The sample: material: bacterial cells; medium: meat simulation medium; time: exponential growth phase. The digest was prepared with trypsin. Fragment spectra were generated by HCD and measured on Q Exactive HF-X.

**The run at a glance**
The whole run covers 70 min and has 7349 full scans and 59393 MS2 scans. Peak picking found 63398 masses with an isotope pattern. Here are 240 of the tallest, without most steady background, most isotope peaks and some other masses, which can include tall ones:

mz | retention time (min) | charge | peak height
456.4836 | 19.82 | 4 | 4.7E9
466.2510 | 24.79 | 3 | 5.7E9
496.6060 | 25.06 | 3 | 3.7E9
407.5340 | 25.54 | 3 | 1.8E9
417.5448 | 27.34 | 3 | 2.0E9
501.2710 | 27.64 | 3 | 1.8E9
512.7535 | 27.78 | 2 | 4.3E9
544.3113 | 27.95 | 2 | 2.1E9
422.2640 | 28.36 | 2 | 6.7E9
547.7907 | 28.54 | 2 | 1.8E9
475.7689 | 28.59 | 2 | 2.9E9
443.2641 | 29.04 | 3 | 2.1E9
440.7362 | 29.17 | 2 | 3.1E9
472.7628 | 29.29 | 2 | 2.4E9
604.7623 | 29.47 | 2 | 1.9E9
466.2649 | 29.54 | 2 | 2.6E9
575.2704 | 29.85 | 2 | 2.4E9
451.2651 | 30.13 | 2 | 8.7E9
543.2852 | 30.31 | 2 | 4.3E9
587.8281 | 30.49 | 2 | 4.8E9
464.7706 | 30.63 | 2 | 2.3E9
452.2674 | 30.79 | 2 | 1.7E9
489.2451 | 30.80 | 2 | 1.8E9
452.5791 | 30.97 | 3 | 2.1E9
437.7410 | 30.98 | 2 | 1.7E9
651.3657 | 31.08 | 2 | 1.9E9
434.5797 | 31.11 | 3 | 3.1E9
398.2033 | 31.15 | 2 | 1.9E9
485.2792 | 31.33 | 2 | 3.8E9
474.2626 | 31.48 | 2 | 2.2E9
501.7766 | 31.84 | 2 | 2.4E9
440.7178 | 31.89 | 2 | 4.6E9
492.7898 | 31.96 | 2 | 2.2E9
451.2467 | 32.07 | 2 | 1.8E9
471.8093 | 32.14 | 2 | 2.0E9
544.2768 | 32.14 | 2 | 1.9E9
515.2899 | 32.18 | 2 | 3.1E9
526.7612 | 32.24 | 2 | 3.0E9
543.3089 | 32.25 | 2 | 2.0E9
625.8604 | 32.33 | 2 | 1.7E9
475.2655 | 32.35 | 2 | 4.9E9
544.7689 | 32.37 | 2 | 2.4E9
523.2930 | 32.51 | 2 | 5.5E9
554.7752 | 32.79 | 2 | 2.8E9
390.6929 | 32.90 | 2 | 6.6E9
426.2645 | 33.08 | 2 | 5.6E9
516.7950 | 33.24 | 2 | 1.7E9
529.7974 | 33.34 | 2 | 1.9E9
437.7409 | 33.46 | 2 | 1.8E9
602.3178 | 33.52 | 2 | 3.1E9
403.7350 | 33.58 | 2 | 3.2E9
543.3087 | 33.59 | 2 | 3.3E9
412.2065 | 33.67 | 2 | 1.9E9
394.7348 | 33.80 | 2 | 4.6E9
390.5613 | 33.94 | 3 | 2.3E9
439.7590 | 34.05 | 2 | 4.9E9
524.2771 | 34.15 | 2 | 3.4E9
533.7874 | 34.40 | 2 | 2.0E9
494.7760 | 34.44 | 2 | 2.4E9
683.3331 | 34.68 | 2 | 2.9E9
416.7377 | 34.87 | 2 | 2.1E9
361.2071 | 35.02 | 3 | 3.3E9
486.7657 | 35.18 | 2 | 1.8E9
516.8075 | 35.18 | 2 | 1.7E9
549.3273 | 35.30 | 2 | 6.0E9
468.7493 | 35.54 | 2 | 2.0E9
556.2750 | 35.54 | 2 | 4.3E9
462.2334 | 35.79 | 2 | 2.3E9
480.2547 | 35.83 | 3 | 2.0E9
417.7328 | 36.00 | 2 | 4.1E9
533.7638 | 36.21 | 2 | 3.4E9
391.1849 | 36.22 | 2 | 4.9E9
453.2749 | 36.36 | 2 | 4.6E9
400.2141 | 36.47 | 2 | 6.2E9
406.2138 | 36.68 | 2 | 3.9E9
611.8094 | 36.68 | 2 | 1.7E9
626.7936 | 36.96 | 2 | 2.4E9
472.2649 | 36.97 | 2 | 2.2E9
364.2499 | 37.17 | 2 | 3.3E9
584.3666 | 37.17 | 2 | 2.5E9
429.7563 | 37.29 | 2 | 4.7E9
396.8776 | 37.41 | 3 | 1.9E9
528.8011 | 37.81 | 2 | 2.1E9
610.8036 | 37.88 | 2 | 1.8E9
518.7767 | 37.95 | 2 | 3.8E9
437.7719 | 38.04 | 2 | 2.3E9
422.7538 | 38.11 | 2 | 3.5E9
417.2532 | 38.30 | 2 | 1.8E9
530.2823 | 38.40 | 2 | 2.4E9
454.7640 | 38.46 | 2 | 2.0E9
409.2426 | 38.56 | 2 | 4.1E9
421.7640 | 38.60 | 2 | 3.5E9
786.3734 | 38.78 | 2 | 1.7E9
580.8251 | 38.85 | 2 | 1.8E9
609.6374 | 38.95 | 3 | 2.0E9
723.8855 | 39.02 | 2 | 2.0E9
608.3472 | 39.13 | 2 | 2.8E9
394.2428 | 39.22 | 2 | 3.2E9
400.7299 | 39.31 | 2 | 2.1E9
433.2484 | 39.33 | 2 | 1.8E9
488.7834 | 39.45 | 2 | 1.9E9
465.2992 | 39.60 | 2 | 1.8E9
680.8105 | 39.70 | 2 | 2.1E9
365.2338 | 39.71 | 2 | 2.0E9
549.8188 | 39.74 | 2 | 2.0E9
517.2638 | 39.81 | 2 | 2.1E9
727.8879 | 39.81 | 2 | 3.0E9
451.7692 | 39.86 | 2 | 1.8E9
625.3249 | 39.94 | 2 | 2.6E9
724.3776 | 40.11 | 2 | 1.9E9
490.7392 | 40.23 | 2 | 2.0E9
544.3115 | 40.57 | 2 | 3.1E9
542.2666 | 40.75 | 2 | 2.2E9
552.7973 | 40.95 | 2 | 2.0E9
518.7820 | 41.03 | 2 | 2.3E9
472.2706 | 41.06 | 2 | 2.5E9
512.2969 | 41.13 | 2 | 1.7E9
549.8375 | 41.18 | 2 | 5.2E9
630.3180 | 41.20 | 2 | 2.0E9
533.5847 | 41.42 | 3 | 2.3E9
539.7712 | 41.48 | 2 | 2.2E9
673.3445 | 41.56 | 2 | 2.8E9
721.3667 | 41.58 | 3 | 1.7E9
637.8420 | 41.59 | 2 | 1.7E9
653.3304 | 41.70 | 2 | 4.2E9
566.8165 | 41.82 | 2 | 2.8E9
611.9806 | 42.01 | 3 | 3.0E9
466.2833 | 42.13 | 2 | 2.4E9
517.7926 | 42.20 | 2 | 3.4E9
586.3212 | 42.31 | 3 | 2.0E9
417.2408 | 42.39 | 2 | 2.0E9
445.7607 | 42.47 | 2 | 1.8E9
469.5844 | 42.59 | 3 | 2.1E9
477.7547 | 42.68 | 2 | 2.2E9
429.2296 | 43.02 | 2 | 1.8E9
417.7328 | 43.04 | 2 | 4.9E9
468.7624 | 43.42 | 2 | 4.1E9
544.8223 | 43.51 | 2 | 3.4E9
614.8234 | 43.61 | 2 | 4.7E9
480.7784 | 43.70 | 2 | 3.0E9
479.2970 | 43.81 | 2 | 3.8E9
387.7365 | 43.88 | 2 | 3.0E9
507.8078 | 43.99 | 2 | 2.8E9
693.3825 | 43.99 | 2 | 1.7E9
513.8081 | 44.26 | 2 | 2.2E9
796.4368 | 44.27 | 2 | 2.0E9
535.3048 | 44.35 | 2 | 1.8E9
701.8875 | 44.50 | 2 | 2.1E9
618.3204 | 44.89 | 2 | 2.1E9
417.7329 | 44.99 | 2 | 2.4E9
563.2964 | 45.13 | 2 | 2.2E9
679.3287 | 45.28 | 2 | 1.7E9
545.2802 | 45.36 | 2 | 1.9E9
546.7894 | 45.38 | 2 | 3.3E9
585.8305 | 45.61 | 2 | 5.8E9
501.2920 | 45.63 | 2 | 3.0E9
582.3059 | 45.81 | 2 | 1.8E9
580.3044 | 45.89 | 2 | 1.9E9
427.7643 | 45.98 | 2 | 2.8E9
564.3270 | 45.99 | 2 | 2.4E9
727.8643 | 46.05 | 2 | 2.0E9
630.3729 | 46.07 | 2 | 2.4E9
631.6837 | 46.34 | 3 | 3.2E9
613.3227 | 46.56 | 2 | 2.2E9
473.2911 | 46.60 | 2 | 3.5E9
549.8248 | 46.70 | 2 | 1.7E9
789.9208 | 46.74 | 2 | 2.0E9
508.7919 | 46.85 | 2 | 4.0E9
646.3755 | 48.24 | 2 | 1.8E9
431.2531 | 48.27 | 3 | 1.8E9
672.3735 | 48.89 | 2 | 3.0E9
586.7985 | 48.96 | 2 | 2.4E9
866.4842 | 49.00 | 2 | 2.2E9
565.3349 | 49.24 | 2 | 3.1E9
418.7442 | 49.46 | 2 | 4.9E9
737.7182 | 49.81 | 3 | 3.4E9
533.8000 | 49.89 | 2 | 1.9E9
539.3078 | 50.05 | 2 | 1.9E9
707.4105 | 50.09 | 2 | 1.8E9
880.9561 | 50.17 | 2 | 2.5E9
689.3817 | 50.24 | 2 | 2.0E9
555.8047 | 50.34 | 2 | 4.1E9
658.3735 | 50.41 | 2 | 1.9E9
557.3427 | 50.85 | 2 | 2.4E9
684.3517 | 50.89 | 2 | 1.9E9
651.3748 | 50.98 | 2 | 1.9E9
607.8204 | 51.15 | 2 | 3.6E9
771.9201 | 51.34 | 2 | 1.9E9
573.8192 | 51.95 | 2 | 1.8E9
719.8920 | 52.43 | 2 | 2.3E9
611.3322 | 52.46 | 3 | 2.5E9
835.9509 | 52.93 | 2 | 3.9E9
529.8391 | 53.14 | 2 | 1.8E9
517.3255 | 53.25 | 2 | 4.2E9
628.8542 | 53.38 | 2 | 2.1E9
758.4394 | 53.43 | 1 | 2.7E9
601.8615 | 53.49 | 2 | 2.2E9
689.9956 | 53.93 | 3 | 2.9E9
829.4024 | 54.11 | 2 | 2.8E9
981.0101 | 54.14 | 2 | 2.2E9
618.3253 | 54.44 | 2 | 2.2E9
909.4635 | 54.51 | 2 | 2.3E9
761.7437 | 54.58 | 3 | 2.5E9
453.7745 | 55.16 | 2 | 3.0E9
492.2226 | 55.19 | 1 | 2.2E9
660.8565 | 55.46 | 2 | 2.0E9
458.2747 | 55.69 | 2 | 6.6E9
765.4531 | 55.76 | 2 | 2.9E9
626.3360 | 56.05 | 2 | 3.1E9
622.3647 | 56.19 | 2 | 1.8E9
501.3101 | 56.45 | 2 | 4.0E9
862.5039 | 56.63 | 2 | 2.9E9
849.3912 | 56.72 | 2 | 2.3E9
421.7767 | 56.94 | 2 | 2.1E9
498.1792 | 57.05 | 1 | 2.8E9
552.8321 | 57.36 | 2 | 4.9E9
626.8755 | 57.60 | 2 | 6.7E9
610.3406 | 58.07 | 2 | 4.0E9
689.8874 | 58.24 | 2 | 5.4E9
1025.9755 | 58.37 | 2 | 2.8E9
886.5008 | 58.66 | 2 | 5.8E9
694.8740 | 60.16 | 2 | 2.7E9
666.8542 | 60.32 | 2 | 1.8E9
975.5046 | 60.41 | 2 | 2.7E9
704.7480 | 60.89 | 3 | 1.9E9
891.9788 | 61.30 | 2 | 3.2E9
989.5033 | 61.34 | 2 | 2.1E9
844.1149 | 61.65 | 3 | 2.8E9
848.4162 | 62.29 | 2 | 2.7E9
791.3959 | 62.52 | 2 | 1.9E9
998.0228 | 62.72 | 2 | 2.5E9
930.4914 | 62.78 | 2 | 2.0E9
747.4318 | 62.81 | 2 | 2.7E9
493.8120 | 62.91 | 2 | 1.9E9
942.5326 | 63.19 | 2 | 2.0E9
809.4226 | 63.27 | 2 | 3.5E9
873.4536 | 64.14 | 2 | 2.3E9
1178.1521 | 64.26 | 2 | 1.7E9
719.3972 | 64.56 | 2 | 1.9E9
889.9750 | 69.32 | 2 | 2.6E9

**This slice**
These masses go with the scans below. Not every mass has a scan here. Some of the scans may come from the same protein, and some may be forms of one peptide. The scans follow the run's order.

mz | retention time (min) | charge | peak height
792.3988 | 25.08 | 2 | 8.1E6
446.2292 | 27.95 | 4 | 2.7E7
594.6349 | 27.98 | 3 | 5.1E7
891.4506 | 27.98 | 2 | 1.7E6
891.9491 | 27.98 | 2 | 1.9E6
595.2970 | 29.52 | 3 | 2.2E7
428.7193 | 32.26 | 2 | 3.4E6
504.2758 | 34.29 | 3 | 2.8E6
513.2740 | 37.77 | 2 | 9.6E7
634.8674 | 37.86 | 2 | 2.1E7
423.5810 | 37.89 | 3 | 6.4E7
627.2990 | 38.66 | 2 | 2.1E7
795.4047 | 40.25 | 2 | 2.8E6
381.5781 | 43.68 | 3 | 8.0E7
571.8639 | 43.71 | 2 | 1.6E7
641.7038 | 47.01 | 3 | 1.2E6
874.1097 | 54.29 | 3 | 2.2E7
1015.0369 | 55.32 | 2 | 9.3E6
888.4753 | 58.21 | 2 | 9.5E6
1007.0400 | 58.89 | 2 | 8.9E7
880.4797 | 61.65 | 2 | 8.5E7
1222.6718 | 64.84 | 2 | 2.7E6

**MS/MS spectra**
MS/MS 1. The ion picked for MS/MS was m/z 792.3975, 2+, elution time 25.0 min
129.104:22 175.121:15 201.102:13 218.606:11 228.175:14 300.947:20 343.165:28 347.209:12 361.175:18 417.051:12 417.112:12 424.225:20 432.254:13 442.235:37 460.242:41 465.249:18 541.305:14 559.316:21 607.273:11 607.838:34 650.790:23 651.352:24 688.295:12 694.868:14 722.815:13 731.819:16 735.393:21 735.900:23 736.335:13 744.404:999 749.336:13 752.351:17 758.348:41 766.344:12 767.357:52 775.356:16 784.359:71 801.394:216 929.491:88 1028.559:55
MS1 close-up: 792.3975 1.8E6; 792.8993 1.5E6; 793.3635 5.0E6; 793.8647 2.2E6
Peptide candidates: unassigned

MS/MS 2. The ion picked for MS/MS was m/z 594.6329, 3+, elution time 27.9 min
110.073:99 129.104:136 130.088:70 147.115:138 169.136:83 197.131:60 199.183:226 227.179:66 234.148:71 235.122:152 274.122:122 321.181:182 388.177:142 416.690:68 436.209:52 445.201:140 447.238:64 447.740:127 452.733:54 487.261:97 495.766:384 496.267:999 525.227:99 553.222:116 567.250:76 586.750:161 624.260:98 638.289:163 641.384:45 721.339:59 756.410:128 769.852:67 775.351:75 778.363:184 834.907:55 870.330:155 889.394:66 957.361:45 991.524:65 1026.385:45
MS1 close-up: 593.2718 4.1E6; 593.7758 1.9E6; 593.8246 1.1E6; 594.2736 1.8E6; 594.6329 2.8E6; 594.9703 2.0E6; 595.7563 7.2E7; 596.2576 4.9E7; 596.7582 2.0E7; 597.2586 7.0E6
Peptide candidates:
#1 LLNNGAEEDKGDEIHK - 90%
Fragment ions: imm(H) (110.073) | y1-H2O (129.104) | y1-NH3 (130.088) | y1 (147.115) | a2 (199.183) | b2 (227.179) | y13++ (721.339) | y14-NH3++ (769.852) | y14++ (778.363) | y15++ (834.907)

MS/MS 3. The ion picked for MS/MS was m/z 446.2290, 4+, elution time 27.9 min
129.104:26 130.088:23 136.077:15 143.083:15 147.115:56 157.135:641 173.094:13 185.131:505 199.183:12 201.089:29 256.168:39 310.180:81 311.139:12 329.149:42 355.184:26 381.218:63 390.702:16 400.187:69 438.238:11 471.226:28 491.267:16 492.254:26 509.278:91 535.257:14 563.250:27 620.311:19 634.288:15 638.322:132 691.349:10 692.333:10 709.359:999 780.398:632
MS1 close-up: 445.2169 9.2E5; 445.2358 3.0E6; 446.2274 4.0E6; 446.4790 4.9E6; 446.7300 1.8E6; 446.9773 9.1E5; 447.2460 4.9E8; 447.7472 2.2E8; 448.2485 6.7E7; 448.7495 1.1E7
Peptide candidates:
#1 LLNNGAEEDKGDEIHK - 60%
Fragment ions: y1-H2O (129.104) | y1-NH3 (130.088) | y1 (147.115) | a2 (199.183) | b4-NH3 (438.238) | y4-NH3 (509.278)

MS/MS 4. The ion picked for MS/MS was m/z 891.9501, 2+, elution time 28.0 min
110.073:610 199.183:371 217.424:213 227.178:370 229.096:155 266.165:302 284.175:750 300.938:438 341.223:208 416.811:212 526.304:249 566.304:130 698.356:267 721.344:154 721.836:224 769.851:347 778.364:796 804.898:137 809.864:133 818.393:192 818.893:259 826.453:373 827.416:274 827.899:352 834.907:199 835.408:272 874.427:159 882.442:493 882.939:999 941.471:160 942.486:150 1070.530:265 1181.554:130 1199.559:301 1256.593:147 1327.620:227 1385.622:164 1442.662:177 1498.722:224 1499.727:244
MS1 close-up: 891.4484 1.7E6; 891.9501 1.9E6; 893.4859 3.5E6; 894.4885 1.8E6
Peptide candidates:
#1 LLNNGAEEDKGDEIHK isolated at M+1 - 99%
Fragment ions: imm(H) (110.073) | a2 (199.183) | b2 (227.178) | NN internal (229.096) | y2-H2O (266.165) | y2 (284.175) | b3 (341.223) | y4 (526.304) | b6-NH3 (566.304) | y6 (698.356) | y13++ (721.344) | y14-NH3++ (769.851) | y14++ (778.364) | b15++ (818.393) | b15++ isotope (818.893) | y7 (826.453) | y15++ (834.907) | y15++ isotope (835.408) | precursor-H2O++ (882.442) | precursor-NH3++ (882.939) | y8 (941.471) | y9 (1070.530) | y10-H2O (1181.554) | y10 (1199.559) | b12 (1256.593) | y12 (1327.620) | b13 (1385.622) | b14 (1498.722) | b14 isotope (1499.727)

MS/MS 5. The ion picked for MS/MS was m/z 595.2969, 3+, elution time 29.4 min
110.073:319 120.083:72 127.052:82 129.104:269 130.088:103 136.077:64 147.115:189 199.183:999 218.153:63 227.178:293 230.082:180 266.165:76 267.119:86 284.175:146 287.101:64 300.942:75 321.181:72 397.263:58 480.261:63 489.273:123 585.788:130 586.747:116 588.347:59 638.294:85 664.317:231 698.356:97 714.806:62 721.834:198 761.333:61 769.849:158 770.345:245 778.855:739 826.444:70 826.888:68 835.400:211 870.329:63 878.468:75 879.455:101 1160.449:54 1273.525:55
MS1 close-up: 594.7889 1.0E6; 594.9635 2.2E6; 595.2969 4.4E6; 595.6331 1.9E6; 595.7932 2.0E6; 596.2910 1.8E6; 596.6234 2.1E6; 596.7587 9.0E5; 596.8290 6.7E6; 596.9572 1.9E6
Peptide candidates:
#1 LLNN[+0.9840]GAEEDKGDEIHK isolated at M+1 - 90%
Fragment ions: imm(H) (110.073) | y1-H2O (129.104) | y1-NH3 (130.088) | y1 (147.115) | a2 (199.183) | b2 (227.178) | NN[+0.9840] internal (230.082) | y2-H2O (266.165) | y2 (284.175) | NN[+0.9840]G internal (287.101) | y3 (397.263) | y12++ (664.317) | y6 (698.356) | y13++ (721.834) | y14-H2O++ (769.849) | y14-NH3++ (770.345) | y14++ (778.855) | y15-NH3++ (826.888) | y15++ (835.400)

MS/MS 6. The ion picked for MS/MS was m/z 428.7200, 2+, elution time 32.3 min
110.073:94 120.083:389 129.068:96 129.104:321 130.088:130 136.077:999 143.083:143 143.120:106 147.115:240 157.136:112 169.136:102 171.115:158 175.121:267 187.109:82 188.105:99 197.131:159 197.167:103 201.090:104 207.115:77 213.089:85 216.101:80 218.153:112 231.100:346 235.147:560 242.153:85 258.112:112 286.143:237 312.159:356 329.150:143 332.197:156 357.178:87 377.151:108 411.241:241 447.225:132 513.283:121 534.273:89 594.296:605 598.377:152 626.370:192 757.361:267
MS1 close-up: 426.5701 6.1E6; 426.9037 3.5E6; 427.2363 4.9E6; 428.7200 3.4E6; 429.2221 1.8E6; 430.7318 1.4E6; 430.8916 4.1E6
Peptide candidates:
#1 VYFDNAK - 98%
Fragment ions: imm(F) (120.083) | y1-H2O (129.104) | y1-NH3 (130.088) | imm(Y) (136.077) | y1 (147.115) | y2 (218.153) | a2 (235.147) | y3 (332.197) | FDN internal (377.151) | y4 (447.225) | y5 (594.296) | y6 (757.361)

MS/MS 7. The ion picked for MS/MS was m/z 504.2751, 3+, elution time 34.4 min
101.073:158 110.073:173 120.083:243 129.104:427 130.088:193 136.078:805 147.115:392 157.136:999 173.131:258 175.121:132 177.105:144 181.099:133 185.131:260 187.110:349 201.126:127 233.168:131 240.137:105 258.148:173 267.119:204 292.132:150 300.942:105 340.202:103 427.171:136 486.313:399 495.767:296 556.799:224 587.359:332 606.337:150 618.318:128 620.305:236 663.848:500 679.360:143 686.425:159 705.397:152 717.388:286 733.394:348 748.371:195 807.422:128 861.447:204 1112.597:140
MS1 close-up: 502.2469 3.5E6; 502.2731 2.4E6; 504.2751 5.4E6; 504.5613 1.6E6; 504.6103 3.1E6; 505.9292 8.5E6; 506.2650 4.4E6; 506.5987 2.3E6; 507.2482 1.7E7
Peptide candidates:
#1 KKDSSMVQAAM[+15.9949]AVK isolated at M+1 - 35%
Fragment ions: b2++ (129.104) | y1-NH3 (130.088) | y1 (147.115) | y6 (606.337)

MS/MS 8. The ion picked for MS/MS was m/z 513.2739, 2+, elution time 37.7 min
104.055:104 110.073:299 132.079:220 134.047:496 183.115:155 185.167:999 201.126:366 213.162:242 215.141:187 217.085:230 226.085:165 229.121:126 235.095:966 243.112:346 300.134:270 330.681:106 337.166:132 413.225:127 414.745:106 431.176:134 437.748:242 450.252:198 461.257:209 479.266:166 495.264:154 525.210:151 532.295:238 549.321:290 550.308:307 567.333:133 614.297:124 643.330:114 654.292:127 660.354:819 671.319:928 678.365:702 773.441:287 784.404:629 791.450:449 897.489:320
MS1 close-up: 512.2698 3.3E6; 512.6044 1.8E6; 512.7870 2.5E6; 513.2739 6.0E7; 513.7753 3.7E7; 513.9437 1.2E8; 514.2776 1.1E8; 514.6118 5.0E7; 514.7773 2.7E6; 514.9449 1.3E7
Peptide candidates:
#1 EVLHAQLTD - 99%
Fragment ions: imm(H) (110.073) | y1 (134.047) | a2 (201.126) | LT internal (215.141) | y2-H2O (217.085) | b2 (229.121) | y2 (235.095) | b6-H2O++ (330.681) | HAQ internal (337.166) | b8-H2O++ (437.748) | LHAQ internal (450.252) | b4-H2O (461.257) | b4 (479.266) | b5-H2O (532.295) | b5 (550.308) | b6-H2O (660.354) | b6 (678.365) | b7-H2O (773.441) | b7 (791.450)
Another precursor seems to contribute: LVNQGMILGSNHEK (3+, m/z 513.94): b2 (213.162) | y5 (614.297) | b6 (643.330) | y6 (671.319) | y7 (784.404) | y8 (897.489)

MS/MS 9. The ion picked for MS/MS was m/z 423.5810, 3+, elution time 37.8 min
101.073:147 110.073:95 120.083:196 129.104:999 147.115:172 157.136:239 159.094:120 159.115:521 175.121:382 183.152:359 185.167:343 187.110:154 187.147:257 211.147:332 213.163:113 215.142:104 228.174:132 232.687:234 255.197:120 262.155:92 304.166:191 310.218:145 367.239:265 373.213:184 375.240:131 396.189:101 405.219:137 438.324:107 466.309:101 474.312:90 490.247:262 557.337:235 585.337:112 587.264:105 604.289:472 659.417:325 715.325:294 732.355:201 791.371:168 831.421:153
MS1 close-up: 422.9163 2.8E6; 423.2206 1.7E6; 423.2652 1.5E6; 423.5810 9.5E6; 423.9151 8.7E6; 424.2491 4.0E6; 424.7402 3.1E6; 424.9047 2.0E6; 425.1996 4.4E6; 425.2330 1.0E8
Peptide candidates:
#1 VKPLVQNWER - 99%
Fragment ions: imm(Q) (101.073) | imm(W) (159.094) | y1 (175.121) | b2-NH3 (211.147) | b2 (228.174) | y2 (304.166) | PLV internal (310.218) | y3 (490.247) | y9++ (585.337) | y4-NH3 (587.264) | y4 (604.289) | y5-NH3 (715.325) | y5 (732.355) | y6 (831.421)

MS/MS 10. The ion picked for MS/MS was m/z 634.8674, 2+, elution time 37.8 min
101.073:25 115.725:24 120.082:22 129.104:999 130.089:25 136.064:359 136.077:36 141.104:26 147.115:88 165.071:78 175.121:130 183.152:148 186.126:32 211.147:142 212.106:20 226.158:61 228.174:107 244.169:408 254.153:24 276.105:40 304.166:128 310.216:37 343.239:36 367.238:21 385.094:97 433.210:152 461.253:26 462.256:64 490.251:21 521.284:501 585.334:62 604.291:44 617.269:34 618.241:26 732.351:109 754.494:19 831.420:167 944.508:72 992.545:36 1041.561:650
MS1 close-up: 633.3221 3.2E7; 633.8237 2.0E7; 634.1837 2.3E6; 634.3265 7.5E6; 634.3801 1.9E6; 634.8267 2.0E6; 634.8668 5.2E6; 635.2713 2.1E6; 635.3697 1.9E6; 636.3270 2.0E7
The same neutral mass as scan 9, at another charge and at about the same time. Shared peaks include scan 9's b2, y1, y2, y3, y4, y5, y6 and y9++.
Peptide candidates:
#1 VKPLVQNWER - 99%
Fragment ions: imm(Q) (101.073) | y1 (175.121) | b2-NH3 (211.147) | KP internal (226.158) | b2 (228.174) | y2 (304.166) | PLV internal (310.216) | y3 (490.251) | y8++ (521.284) | y9++ (585.334) | y4 (604.291) | y5 (732.351) | y6 (831.420) | y7 (944.508) | y8 (1041.561)

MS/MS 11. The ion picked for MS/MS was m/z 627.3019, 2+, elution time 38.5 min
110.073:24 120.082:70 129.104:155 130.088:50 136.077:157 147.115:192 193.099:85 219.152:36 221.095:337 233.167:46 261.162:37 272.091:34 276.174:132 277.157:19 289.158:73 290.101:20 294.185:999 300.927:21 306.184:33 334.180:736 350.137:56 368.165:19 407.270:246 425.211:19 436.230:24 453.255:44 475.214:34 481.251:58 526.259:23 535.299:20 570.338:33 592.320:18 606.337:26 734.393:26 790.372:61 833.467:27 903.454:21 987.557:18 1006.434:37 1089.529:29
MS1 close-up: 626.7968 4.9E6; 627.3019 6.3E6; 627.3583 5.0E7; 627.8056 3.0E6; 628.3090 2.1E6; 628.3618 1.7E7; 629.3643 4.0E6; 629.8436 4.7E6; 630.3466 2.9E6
Peptide candidates:
#1 DSSMVQAAM[+15.9949]AVK - 90%
Fragment ions: y1-H2O (129.104) | y1-NH3 (130.088) | y1 (147.115) | b3-H2O (272.091) | b3 (290.101) | y5 (535.299) | y6 (606.337) | y7 (734.393) | y8 (833.467)
Another precursor seems to contribute: YGEIYTTYDK (2+, m/z 626.79): b2 (221.095) | b3 (350.137) | y3 (425.211) | y4 (526.259) | y6 (790.372) | y7 (903.454) | y9 (1089.529)

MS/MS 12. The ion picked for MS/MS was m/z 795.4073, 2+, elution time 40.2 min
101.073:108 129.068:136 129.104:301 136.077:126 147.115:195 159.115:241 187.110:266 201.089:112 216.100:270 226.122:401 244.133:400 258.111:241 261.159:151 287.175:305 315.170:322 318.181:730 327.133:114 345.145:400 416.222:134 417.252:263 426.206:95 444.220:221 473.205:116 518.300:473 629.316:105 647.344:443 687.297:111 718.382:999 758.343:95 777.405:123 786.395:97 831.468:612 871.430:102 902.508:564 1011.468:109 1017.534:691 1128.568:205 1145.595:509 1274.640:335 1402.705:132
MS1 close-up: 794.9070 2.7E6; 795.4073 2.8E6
Peptide candidates:
#1 VSGAEQDALAETVGNK isolated at M+1 - 99%
Fragment ions: imm(Q) (101.073) | GA internal (129.068) | y1-H2O (129.104) | y1 (147.115) | a2 (159.115) | b2 (187.110) | AE internal (201.089) | SGA internal (216.100) | b3-H2O (226.122) | b3 (244.133) | EQ internal (258.111) | y2 (261.159) | a4 (287.175) | b4 (315.170) | y3 (318.181) | SGAE internal (345.145) | y4 (417.252) | b5-H2O (426.206) | y5 (518.300) | y12-NH3++ (629.316) | y6 (647.344) | b7 (687.297) | y7 (718.382) | b8 (758.343) | precursor-NH3++ (786.395) | y8 (831.468) | b9 (871.430) | y9 (902.508) | y10 (1017.534) | y11-NH3 (1128.568) | y11 (1145.595) | y12 (1274.640) | y14 (1402.705)

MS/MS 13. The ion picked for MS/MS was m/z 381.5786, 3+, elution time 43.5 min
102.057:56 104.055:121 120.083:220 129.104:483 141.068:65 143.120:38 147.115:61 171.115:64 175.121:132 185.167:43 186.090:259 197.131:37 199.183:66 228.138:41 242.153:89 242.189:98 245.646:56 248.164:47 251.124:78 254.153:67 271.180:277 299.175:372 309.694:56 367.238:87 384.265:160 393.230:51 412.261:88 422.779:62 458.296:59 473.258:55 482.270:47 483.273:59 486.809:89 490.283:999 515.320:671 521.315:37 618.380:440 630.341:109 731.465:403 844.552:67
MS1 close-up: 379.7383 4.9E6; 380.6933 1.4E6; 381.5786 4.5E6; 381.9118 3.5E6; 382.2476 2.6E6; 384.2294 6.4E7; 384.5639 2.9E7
Peptide candidates:
#1 IGGALLKPAFR - 99%
Fragment ions: imm(F) (120.083) | a2 (143.120) | b2 (171.115) | y1 (175.121) | GGA internal (186.090) | b3 (228.138) | GAL internal (242.153) | LK internal (242.189) | y4++ (245.646) | a4 (271.180) | b4 (299.175) | y5++ (309.694) | b8-NH3++ (367.238) | a5 (384.265) | y3 (393.230) | b5 (412.261) | y7++ (422.779) | y8++ (458.296) | y4-NH3 (473.258) | y9++ (486.809) | y4 (490.283) | y10++ (515.320) | y5 (618.380) | y6 (731.465) | y7 (844.552)

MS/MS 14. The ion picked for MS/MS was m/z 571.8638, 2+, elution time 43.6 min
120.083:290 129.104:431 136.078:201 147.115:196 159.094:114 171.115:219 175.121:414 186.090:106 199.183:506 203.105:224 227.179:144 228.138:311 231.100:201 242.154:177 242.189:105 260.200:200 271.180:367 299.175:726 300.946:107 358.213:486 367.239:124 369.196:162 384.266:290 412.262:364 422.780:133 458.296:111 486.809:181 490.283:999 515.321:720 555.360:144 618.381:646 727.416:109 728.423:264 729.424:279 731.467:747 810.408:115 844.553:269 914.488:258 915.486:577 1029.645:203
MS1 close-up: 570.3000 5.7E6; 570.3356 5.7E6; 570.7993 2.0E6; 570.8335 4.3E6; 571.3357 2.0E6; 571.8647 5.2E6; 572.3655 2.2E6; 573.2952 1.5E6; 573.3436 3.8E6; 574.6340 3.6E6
Same neutral mass as scan 13, in a different charge state and at about the same time. Recurring here: scan 13's y4, y5, y6, y7, y7++, y8++, y9++ and y10++.
Peptide candidates:
#1 IGGALLKPAFR - 99%
Fragment ions: imm(F) (120.083) | b2 (171.115) | y1 (175.121) | GGA internal (186.090) | LL-CO internal (199.183) | LL internal (227.179) | b3 (228.138) | GAL internal (242.154) | LK internal (242.189) | a4 (271.180) | b4 (299.175) | b8-NH3++ (367.239) | a5 (384.266) | b5 (412.262) | y7++ (422.780) | y8++ (458.296) | y9++ (486.809) | y4 (490.283) | y10++ (515.321) | y5 (618.381) | y6 (731.467) | y7 (844.553)

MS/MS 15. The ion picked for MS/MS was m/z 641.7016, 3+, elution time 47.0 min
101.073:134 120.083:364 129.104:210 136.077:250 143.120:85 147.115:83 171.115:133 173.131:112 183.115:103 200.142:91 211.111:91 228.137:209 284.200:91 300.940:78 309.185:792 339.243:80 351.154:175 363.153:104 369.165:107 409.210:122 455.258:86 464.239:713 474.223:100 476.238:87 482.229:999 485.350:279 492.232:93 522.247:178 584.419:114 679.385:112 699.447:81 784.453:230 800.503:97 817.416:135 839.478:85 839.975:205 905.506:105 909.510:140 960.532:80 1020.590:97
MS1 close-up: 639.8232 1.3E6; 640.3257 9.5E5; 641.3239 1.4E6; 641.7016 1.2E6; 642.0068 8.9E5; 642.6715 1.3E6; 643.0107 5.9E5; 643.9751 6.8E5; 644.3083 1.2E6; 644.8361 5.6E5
Peptide candidates: unknown

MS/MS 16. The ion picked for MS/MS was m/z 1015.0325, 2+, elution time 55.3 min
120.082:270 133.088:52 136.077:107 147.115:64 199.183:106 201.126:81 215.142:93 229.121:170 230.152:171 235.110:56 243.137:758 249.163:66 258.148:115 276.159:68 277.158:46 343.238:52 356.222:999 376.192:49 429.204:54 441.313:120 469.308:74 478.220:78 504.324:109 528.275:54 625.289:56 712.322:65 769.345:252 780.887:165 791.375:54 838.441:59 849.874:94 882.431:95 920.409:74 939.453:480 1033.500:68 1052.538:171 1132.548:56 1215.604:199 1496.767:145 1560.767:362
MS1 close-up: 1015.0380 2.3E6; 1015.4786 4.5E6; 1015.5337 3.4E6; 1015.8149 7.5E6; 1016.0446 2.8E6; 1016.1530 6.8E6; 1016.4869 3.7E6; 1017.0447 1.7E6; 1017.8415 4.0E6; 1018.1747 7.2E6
Peptide candidates:
#1 IELIPTTEVIEM[+15.9949]GDEPVK - 90%
Fragment ions: y1 (147.115) | EV-CO internal (201.126) | a2 (215.142) | EV internal (229.121) | b2 (243.137) | y3 (343.238) | b3 (356.222) | PTTE internal (429.204) | a4 (441.313) | b4 (469.308) | PTTEV internal (528.275) | y14++ (780.887) | y7 (791.375) | y8 (920.409) | y9 (1033.500) | y14-CH4SO (1496.767) | y14 (1560.767)

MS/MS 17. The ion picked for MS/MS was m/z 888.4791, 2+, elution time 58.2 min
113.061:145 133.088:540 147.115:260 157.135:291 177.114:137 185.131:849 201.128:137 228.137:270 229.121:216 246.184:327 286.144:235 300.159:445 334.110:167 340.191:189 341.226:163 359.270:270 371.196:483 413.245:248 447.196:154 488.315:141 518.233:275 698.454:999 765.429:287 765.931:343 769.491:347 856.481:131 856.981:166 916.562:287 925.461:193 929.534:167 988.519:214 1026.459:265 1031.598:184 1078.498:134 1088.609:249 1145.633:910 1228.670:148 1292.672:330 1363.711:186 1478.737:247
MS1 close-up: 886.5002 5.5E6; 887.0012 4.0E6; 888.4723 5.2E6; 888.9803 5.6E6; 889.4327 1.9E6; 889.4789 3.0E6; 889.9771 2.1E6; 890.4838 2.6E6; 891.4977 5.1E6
Peptide candidates:
#1 IAIDAM[+15.9949]GGDFAPLEIVK - 99%
Fragment ions: y1 (147.115) | a2 (157.135) | b2 (185.131) | ID-CO internal (201.128) | ID internal (229.121) | y2 (246.184) | AID internal (300.159) | DAM[+15.9949] internal (334.110) | PLE internal (340.191) | y3 (359.270) | AIDA internal (371.196) | b4 (413.245) | IDAM[+15.9949] internal (447.196) | y4 (488.315) | y6 (698.454) | y7 (769.491) | precursor-CH4SO++ (856.481) | precursor-CH4SO++ isotope (856.981) | y8 (916.562) | y9 (1031.598) | b11 (1078.498) | y10 (1088.609) | y11 (1145.633) | y12-CH4SO (1228.670) | y12 (1292.672) | y13 (1363.711) | y14 (1478.737)

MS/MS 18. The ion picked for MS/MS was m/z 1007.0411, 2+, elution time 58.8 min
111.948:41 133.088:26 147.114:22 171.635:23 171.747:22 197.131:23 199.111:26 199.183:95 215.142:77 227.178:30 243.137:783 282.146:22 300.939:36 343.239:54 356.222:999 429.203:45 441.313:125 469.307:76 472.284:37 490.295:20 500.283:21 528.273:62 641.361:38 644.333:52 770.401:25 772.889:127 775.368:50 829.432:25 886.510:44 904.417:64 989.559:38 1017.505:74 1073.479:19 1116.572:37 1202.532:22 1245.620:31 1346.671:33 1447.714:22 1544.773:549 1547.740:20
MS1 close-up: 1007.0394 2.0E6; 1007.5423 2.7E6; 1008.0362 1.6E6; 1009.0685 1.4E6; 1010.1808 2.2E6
Relative to scan 16, the neutral mass is about 15.98 Da lighter. Recurring here: that scan's b2, b3, b4, y1 and y3. Shifted by that mass, divided by the ion's charge: scan 16's y8 to 904.417, y9 to 1017.505, y14 to 1544.773, y14++ to 772.889.
Peptide candidates:
#1 IELIPTTEVIEMGDEPVK - 99%
Fragment ions: y1 (147.114) | PV internal (197.131) | PT internal (199.111) | LI-CO internal (199.183) | a2 (215.142) | LI internal (227.178) | b2 (243.137) | y3 (343.239) | b3 (356.222) | PTTE internal (429.203) | a4 (441.313) | b4 (469.307) | y4 (472.284) | PTTEV internal (528.273) | PTTEVI internal (641.361) | y6 (644.333) | y14++ (772.889) | y7 (775.368) | y15++ (829.432) | y8 (904.417) | y9 (1017.505) | y10 (1116.572) | y11 (1245.620) | y12 (1346.671) | y13 (1447.714) | y14 (1544.773)

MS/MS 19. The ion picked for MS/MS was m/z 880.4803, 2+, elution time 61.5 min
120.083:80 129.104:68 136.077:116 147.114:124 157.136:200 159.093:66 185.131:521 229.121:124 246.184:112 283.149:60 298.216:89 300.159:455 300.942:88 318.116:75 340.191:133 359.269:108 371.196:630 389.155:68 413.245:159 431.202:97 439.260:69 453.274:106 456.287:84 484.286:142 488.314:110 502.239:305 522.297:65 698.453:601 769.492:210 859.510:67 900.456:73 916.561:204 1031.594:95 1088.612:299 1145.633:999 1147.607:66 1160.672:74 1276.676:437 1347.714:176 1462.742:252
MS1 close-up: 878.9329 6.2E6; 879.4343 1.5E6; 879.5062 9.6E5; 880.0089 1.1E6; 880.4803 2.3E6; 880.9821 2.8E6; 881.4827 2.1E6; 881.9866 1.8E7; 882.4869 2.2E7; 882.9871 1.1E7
Against scan 17, the neutral mass is about 16.00 Da lighter. Shared peaks include that scan's y3, y4, y6, y7, y8, y9, y10 and y11. Shifted by that mass: that scan's y12 to 1276.676, y13 to 1347.714, y14 to 1462.742.
Peptide candidates:
#1 IAIDAMGGDFAPLEIVK - 99%
Fragment ions: imm(F) (120.083) | y1-H2O (129.104) | y1 (147.114) | a2 (157.136) | b2 (185.131) | ID internal (229.121) | y2 (246.184) | b3 (298.216) | AID internal (300.159) | DAM internal (318.116) | PLE internal (340.191) | y3 (359.269) | AIDA internal (371.196) | b4 (413.245) | IDAM internal (431.202) | PLEI internal (453.274) | a5 (456.287) | b5 (484.286) | y4 (488.314) | y6 (698.453) | y7 (769.492) | y8 (916.561) | y9 (1031.594) | y10 (1088.612) | y11 (1145.633) | y12 (1276.676) | y13 (1347.714) | y14 (1462.742)

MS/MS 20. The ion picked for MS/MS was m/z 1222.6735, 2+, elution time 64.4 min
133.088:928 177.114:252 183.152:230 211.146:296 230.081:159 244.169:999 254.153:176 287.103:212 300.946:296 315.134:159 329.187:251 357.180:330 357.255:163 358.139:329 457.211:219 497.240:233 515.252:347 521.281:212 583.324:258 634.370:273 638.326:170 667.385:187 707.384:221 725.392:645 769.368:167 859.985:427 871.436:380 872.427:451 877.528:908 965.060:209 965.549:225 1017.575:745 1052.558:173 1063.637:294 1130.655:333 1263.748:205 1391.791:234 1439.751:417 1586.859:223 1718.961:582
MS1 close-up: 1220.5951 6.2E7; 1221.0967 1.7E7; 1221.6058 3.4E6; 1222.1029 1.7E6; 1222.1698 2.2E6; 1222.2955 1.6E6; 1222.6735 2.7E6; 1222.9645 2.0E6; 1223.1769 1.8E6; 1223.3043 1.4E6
Peptide candidates:
#1 ASIGADPLPTEGASISVPLYFIPK isolated at M+1 - 90%
Fragment ions: PL-CO internal (183.152) | PL internal (211.146) | y2 (244.169) | b3-H2O (254.153) | b4 (329.187) | IGAD internal (357.180) | y3 (357.255) | b6-H2O (497.240) | b6 (515.252) | PLYF internal (521.281) | PLYFI internal (634.370) | y5 (667.385) | b8-H2O (707.384) | b8 (725.392) | y16++ (859.985) | y7 (877.528) | y18++ (965.060) | y9 (1063.637) | y11 (1263.748) | y16 (1718.961)

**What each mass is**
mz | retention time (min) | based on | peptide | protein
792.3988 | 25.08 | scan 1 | unknown | -
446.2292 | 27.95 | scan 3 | LLNNGAEEDKGDEIHK (uncertain) | plsX, if the peptide is right
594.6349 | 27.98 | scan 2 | LLNNGAEEDKGDEIHK | plsX
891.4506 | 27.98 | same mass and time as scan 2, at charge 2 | LLNNGAEEDKGDEIHK | plsX
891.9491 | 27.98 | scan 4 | LLNNGAEEDKGDEIHK isolated at M+1 | plsX
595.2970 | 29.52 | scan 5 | LLNN[+0.9840]GAEEDKGDEIHK isolated at M+1 | plsX
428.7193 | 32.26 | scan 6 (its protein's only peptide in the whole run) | VYFDNAK | DUF6287 domain-containing protein (A0A9Q3XSG1) (rests on one peptide)
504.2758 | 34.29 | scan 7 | KKDSSMVQAAM[+15.9949]AVK isolated at M+1 (only a guess) | plsX, if the peptide is right
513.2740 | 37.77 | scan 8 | EVLHAQLTD | plsX
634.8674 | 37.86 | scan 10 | VKPLVQNWER | plsX
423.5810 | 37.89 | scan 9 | VKPLVQNWER | plsX
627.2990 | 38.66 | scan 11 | DSSMVQAAM[+15.9949]AVK | plsX
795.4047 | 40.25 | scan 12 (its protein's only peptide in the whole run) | VSGAEQDALAETVGNK isolated at M+1 | DUF6287 domain-containing protein (A0A9Q3XSG1) (rests on one peptide)
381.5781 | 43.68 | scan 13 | IGGALLKPAFR | plsX
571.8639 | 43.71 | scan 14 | IGGALLKPAFR | plsX
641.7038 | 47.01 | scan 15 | unknown | -
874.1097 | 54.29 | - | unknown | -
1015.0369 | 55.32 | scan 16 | IELIPTTEVIEM[+15.9949]GDEPVK | plsX
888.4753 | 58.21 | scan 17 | IAIDAM[+15.9949]GGDFAPLEIVK | plsX
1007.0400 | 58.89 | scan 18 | IELIPTTEVIEMGDEPVK | plsX
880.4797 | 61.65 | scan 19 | IAIDAMGGDFAPLEIVK | plsX
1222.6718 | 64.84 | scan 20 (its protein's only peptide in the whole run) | ASIGADPLPTEGASISVPLYFIPK isolated at M+1 | DUF6287 domain-containing protein (A0A9Q3XSG1) (rests on one peptide)

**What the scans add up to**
- Scans 2, 4, 5, 8, 9, 10, 11, 13, 14, 16, 17, 18 and 19: 7 peptides of Phosphate acyltransferase (plsX, A0A9Q3XSM9). These scans cover residues 3-19, 42-69, 76-87, 176-191, 260-270 and 340-348 of its 348 residues. Scans 3 and 7 may belong here too.
- Scans 6, 12 and 20: 3 peptides of DUF6287 domain-containing protein (C122C_0206, A0A9Q3XSG1). These scans cover residues 122-128, 136-159 and 310-325 of its 349 residues.